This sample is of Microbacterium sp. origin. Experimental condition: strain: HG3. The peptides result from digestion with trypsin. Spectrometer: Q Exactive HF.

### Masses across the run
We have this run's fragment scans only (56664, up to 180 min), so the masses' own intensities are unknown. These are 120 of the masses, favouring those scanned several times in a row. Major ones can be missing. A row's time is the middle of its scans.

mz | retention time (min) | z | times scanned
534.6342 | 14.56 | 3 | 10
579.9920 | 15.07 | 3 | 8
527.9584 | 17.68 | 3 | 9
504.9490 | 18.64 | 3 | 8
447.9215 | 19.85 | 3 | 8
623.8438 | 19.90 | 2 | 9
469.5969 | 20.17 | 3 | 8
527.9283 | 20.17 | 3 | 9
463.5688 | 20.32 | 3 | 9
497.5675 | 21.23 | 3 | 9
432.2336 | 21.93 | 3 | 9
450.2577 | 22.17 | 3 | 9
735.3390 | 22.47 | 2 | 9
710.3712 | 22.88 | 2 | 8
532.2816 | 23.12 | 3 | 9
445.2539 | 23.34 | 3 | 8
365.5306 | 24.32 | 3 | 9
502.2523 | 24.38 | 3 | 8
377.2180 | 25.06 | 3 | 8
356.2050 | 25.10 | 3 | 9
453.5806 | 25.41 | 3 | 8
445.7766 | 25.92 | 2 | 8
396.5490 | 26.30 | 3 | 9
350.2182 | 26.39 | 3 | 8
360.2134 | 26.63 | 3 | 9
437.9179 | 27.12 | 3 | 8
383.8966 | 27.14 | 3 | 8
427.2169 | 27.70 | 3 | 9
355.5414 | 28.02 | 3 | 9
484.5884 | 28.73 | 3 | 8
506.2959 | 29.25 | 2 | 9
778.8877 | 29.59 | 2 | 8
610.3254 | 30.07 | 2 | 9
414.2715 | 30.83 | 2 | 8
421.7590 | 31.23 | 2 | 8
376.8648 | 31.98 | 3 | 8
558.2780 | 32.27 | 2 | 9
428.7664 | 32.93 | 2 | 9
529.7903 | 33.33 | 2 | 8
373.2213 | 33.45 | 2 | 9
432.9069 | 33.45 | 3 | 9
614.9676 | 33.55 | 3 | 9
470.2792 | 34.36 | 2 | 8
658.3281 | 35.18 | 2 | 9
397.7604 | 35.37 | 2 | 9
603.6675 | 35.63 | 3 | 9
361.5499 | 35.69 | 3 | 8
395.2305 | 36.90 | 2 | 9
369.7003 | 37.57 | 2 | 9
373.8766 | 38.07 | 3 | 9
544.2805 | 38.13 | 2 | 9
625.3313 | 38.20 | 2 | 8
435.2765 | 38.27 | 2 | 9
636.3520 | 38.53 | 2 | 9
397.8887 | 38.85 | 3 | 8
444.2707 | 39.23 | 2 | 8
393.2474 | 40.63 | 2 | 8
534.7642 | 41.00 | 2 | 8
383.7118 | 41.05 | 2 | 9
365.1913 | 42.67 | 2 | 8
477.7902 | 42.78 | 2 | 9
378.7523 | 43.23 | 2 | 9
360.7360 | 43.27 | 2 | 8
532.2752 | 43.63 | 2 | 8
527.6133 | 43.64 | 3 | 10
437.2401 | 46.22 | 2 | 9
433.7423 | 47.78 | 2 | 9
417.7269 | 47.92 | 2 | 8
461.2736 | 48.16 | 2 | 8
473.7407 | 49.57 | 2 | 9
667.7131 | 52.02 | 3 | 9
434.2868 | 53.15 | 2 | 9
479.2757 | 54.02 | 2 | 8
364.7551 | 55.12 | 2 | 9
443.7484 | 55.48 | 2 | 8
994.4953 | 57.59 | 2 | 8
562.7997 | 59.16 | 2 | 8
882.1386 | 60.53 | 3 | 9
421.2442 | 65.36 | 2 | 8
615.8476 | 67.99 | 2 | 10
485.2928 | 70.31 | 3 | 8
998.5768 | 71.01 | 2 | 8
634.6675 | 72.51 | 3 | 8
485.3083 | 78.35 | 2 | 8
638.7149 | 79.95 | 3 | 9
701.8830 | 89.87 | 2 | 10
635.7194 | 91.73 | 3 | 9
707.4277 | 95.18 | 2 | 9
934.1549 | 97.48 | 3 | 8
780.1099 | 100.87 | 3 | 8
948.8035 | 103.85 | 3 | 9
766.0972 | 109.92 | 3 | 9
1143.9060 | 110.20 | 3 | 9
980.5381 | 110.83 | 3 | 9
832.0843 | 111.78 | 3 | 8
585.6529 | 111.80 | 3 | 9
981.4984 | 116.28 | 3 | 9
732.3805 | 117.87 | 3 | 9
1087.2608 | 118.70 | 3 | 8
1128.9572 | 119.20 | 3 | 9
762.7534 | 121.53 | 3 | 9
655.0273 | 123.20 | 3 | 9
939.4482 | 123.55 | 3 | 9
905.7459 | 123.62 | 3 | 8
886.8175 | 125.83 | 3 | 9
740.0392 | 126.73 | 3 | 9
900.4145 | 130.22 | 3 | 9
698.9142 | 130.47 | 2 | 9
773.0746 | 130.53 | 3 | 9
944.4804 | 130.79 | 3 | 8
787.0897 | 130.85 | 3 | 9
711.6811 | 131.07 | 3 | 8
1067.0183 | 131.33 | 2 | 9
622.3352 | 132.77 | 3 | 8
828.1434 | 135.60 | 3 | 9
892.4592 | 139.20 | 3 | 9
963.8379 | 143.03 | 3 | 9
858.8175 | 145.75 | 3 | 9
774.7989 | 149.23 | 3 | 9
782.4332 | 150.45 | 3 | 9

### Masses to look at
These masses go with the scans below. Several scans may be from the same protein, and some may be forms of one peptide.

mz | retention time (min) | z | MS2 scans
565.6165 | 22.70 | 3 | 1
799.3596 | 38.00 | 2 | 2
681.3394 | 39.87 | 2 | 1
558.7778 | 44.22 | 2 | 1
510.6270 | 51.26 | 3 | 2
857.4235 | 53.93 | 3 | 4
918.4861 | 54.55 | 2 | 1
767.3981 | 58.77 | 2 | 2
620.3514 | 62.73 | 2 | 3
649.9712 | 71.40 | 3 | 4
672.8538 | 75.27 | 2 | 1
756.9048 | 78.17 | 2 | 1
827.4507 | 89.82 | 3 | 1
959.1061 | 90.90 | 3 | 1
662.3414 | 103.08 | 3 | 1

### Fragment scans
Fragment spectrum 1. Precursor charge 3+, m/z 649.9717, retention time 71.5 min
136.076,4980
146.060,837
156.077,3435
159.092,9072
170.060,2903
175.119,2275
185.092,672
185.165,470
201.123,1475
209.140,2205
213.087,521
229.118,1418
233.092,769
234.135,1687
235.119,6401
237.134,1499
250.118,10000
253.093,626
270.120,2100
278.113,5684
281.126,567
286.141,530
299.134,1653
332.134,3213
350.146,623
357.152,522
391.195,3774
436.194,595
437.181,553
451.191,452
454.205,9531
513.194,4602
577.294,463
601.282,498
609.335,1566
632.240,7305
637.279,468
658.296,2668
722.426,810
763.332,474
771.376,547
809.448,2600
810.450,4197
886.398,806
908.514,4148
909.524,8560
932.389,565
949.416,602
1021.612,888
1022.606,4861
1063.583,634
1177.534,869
Interpreted peaks:
454.205: y4
159.092: W immonium
156.077: y1
658.296: y6
270.120: y2
299.134: int. PSN
1177.534: b10
886.398: y8
253.093: y2-NH3
350.146: int. PDH
949.416: b8
436.194: y4-H2O
281.126: int. PSN-H2O
932.389: b8-NH3
437.181: y4-NH3
771.376: y7
286.141: int. TPS
357.152: y3
637.279: b5
451.191: int. PDHT
Sequence: WPDHTPSQIDLGFPSNH
Confidence in the match: near certain, 99%
Source protein: methylmalonate-semialdehyde dehydrogenase (CoA acylating) (F6W70_04280, A0AAD3X3M2, Microbacterium maritypicum)
Probably co-isolated: NYIVSIAYVTR [z=2] - y1 175.119, b2 278.113, b3 391.195, y5 609.335, y7 809.448, y9 1021.612

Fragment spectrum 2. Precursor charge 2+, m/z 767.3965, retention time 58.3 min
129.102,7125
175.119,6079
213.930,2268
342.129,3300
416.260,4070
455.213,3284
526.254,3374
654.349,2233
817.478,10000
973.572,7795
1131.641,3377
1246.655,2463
Interpreted peaks:
817.478: y7
973.572: y9
175.119: y1
1131.641: y11
1246.655: y12
Sequence: EGTDGTGVELTVISR
Confidence in the match: very likely, 90%

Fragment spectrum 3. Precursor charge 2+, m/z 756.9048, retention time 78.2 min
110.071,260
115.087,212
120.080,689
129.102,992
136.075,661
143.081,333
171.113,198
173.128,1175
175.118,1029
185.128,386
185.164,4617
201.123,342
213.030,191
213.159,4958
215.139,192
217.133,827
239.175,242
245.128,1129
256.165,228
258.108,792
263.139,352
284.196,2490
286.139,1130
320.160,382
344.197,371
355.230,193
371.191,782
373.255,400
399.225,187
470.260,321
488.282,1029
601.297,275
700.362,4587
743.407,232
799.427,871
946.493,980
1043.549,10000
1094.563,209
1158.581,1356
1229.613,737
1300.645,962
Interpreted peaks:
1043.549: y9
213.159: b2
185.164: a2
700.362: y6
284.196: b3
1158.581: y10
245.128: int. PF
175.118: y1
488.282: y4
946.493: y8
1300.645: y12
799.427: y7
217.133: int. PF-CO
258.108: int. AAD
371.191: int. LAAD
1229.613: y11
120.080: F immonium
373.255: y3
185.128: int. LA
344.197: int. PFV
143.081: int. AA
470.260: b5
256.165: int. LAA
115.087: int. AA-CO
355.230: b4
Sequence: VLAADPFVPDDVVR
Confidence in the match: near certain, 99%

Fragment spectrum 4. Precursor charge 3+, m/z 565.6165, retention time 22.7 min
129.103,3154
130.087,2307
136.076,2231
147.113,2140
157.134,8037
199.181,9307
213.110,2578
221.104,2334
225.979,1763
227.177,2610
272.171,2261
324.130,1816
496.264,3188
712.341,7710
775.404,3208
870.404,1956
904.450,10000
Interpreted peaks:
157.134: a2
712.341: y6
496.264: y4
272.171: y2
136.076: Y immonium
870.404: b8
324.130: int. GHE
Sequence: ALGHEYQAITDHSPR
Confidence in the match: very likely, 90%
Source protein: PHP domain-containing protein (F6W70_10175, A0AAD3X626, Microbacterium maritypicum)

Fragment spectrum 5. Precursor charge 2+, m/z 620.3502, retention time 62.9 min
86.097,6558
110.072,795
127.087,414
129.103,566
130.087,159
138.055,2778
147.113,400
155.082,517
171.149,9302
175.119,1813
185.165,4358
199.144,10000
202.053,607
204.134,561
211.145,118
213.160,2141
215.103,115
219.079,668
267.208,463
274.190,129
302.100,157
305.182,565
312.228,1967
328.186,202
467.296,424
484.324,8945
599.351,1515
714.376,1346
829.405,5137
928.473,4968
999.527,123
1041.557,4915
Interpreted peaks:
199.144: b2
171.149: a2
484.324: y4
86.097: L/I immonium
829.405: y7
928.473: y8
1041.557: y9
185.165: int. VI-CO
213.160: int. VI
312.228: b3
175.119: y1
599.351: y5
714.376: y6
467.296: y4-NH3
328.186: int. IVD
274.190: y2
211.145: int. PL
215.103: int. VD
Sequence: VVIVDDDPLVR
Confidence in the match: near certain, 99%
Source protein: DNA-binding response regulator (MLI01_31300, A0A4Y4B8N9, Microbacterium maritypicum)

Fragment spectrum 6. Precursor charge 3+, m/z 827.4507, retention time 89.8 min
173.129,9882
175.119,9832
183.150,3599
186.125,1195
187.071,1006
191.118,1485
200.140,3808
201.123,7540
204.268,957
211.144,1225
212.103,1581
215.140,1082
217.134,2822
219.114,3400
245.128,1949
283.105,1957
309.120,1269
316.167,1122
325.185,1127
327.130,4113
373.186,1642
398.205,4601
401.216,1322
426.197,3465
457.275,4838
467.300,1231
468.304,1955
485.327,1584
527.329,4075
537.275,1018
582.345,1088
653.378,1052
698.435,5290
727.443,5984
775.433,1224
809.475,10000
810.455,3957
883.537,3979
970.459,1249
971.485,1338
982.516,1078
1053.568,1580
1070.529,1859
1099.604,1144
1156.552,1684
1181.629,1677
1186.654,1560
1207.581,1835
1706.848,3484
Interpreted peaks:
175.119: y1
727.443: y7
527.329: y5
883.537: y9
200.140: a2
1181.629: b10
1053.568: b9
1186.654: y12
1099.604: y11
Sequence: NIEQLREVAQLSSEGVSLPAIAR
Confidence in the match: very likely, 90%
Source protein: MerR family transcriptional regulator (F6W70_00850, A0AAD3X3X0, Microbacterium maritypicum)

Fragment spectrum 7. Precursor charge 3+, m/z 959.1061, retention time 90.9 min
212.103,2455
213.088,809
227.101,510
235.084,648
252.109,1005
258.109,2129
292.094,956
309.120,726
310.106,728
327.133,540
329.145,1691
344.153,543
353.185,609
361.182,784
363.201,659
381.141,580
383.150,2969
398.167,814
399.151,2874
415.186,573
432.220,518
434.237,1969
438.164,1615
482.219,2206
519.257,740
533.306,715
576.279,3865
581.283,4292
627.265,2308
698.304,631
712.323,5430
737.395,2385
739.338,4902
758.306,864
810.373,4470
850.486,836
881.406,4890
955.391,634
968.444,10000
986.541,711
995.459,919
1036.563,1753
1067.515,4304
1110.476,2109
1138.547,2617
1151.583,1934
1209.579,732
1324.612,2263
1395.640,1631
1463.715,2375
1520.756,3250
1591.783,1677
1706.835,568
Interpreted peaks:
968.444: y10
712.323: b6
739.338: y7
881.406: y9
810.373: y8
1067.515: y11
581.283: b5
576.279: y6
383.150: b3
399.151: int. PDAD
1138.547: y12
627.265: int. PDADID
1324.612: y14
482.219: b4
258.109: int. DAA
1110.476: b10
329.145: int. DAAA
1395.640: y15
252.109: b2
995.459: b9
213.088: int. PD
361.182: y3
519.257: y5
1209.579: y13
235.084: b2-NH3
415.186: y4-NH3
344.153: y3-NH3
432.220: y4
Sequence: NHMVVMPDADIDAAADAAVSAAYGSAGER
Confidence in the match: near certain, 99%
Source protein: methylmalonate-semialdehyde dehydrogenase (CoA acylating) (F6W70_04280, A0AAD3X3M2, Microbacterium maritypicum)

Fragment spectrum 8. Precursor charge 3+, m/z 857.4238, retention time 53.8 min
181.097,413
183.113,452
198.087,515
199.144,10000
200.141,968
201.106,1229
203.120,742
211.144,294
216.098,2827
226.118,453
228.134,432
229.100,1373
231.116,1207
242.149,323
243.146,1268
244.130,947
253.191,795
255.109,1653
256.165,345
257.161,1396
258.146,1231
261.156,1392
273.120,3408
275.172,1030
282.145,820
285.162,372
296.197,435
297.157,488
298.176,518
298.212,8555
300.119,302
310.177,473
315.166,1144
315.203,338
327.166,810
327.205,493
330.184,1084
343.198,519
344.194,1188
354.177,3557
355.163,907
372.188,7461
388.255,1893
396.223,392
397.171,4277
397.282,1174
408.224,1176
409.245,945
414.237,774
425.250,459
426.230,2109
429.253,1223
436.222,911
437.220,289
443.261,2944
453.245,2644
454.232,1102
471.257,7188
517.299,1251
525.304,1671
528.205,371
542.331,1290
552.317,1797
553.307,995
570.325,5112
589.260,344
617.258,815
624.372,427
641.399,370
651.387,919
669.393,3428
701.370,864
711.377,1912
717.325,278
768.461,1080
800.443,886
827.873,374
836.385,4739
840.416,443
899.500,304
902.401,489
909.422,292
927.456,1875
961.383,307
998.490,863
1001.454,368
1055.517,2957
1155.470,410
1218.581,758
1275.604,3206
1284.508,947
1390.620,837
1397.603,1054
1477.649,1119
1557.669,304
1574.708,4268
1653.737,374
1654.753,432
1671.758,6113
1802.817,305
Interpreted peaks:
199.144: int. VV
298.212: int. VVV
372.188: b4
471.257: b5
1671.758: y16
570.325: b6
836.385: y16^2
397.171: int. PPSD
1574.708: y15
354.177: b4-H2O
669.393: b7
273.120: int. GSQ
1275.604: y12
1055.517: y10
443.261: a5
216.098: int. SQ
453.245: b5-H2O
711.377: y6
388.255: y3
927.456: y8
552.317: b6-H2O
255.109: int. GSQ-H2O
257.161: y2-H2O
229.100: int. MP
542.331: a6
517.299: y4
258.146: y2-NH3
201.106: int. MP-CO
429.253: int. VVVM
231.116: int. VM
344.194: a4
397.282: int. VVVV
315.166: int. SQV
1477.649: y14
454.232: b5-NH3
330.184: int. VVM
768.461: b8
275.172: y2
200.141: int. QV-CO
244.130: b3
651.387: b7-H2O
355.163: b4-NH3
998.490: y9
1390.620: y13
282.145: int. PPS
617.258: int. PPSDGY
414.237: int. SQVV
1218.581: y11
203.120: int. VM-CO
198.087: int. SQ-H2O
327.205: int. QVV
297.157: int. SQV-H2O
226.118: b3-H2O
840.416: y7
228.134: int. QV
1654.753: y16-NH3
827.873: y16-NH3^2
1653.737: y16-H2O
641.399: a7
242.149: int. LQ
1802.817: y17
899.500: b9
1557.669: y15-NH3
300.119: int. PSD
Sequence: VGSQVVVVMPPSDGYGASEGHELQK
Confidence in the match: near certain, 99%

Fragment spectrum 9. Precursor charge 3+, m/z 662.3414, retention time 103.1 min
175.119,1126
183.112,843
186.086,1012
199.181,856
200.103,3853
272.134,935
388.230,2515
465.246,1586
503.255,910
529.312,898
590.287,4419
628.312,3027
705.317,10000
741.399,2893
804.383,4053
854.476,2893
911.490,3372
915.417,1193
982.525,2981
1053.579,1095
Interpreted peaks:
705.317: y6
590.287: y5
804.383: y7
200.103: int. AQ
911.490: b8
628.312: b5
982.525: b9
741.399: b6
854.476: b7
388.230: y3
465.246: b4
915.417: y8-NH3
175.119: y1
1053.579: b10
272.134: y2-NH3
503.255: y4
Sequence: DVLHYLLGAAQVDSDVNR
Confidence in the match: near certain, 99%

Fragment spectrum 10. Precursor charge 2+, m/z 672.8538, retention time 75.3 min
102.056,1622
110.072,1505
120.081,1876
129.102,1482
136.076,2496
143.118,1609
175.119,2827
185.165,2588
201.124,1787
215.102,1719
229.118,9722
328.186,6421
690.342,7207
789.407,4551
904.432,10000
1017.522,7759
Interpreted peaks:
904.432: y8
229.118: b2
1017.522: y9
690.342: y6
328.186: b3
789.407: y7
175.119: y1
201.124: a2
215.102: int. DV
102.056: E immonium
Sequence: IDVLDVSEGELR
Confidence in the match: near certain, 99%

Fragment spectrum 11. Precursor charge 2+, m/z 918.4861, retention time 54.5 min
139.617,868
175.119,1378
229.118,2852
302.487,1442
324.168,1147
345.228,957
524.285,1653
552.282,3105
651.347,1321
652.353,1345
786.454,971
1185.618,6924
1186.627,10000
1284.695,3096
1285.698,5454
Interpreted peaks:
1186.627: y11 M+1
1185.618: y11
552.282: b5
1284.695: y12
229.118: b2
524.285: a5
175.119: y1
651.347: b6
324.168: int. VSH
786.454: y7
345.228: y3
Sequence: VEVSHVGLNDNVVEGLR
Confidence in the match: very likely, 90%
Source protein: Carbamoyl phosphate synthase small chain (carA, A0A4Y4B5E5, Microbacterium maritypicum)

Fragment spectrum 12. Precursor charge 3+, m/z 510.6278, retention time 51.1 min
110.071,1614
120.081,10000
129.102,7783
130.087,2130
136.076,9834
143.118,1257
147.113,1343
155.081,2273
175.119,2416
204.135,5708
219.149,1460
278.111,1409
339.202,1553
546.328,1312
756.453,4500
Interpreted peaks:
136.076: Y immonium
129.102: y1-H2O
204.135: y2
756.453: y7
130.087: y1-NH3
278.111: int. YN
147.113: y1
546.328: y5
Sequence: QAALIYNPIKVDGK
Confidence in the match: very likely, 90%

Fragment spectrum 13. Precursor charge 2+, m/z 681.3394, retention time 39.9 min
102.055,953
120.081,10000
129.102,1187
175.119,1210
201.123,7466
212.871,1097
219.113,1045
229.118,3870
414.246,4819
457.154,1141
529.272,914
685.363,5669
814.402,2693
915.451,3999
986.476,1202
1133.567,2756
Interpreted peaks:
120.081: F immonium
201.123: a2
685.363: y7
414.246: y4
915.451: y9
229.118: b2
1133.567: y11
814.402: y8
175.119: y1
219.113: int. FA
102.055: a1
529.272: y5
Sequence: EVFATEGVDAPAR
Confidence in the match: near certain, 99%

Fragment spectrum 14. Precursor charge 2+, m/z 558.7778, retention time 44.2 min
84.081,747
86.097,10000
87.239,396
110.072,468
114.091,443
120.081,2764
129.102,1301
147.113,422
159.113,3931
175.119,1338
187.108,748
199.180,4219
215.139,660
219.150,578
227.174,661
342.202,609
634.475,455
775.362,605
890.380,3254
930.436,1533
Interpreted peaks:
86.097: L/I immonium
199.180: a2
890.380: y7
175.119: y1
227.174: b2
342.202: b3
775.362: y6
Sequence: LLDLEDENR
Confidence in the match: very likely, 90%
Source protein: MerR family transcriptional regulator (F6W70_00850, A0AAD3X3X0, Microbacterium maritypicum)

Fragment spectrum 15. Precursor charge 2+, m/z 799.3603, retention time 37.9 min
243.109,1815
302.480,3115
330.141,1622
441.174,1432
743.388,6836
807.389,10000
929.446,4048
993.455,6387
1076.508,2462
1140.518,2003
Interpreted peaks:
807.389: y7
743.388: y7-CH4SO
993.455: y9
929.446: y9-CH4SO
1140.518: y10
243.109: int. NQ
330.141: b4
441.174: b5-NH3
Sequence: AGSNQFGEPASVM[Oxidation]MR
Confidence in the match: toss-up, 45%
Also possible: AGSNQFGEPASVMM[Oxidation]R [toss-up, 45%]

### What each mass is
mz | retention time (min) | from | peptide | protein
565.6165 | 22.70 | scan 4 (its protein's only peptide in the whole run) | ALGHEYQAITDHSPR | PHP domain-containing protein (A0AAD3X626) (rests on one peptide)
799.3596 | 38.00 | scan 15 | AGSNQFGEPASVM[Oxidation]MR (site uncertain) | -
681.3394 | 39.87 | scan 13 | EVFATEGVDAPAR | -
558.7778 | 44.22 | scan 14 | LLDLEDENR | MerR family transcriptional regulator (A0AAD3X3X0)
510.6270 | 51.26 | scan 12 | QAALIYNPIKVDGK | -
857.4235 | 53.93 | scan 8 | VGSQVVVVMPPSDGYGASEGHELQK | -
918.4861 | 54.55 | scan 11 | VEVSHVGLNDNVVEGLR | carA
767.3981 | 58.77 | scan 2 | EGTDGTGVELTVISR | -
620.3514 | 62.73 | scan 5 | VVIVDDDPLVR | DNA-binding response regulator (A0A4Y4B8N9)
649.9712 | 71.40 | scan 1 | WPDHTPSQIDLGFPSNH | methylmalonate-semialdehyde dehydrogenase (CoA acylating) (A0AAD3X3M2)
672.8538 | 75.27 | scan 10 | IDVLDVSEGELR | -
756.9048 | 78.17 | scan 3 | VLAADPFVPDDVVR | -
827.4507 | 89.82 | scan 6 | NIEQLREVAQLSSEGVSLPAIAR | MerR family transcriptional regulator (A0AAD3X3X0)
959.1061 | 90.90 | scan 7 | NHMVVMPDADIDAAADAAVSAAYGSAGER | methylmalonate-semialdehyde dehydrogenase (CoA acylating) (A0AAD3X3M2)
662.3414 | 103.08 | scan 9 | DVLHYLLGAAQVDSDVNR | -

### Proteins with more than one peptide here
- Scans 1 and 7: 2 peptides of methylmalonate-semialdehyde dehydrogenase (CoA acylating) (F6W70_04280, A0AAD3X3M2, Microbacterium maritypicum). These scans cover residues 251-279 and 478-494 of its 494 residues.
- Scans 6 and 14: 2 peptides of MerR family transcriptional regulator (F6W70_00850, A0AAD3X3X0, Microbacterium maritypicum). These scans cover residues 50-81 of its 138 residues.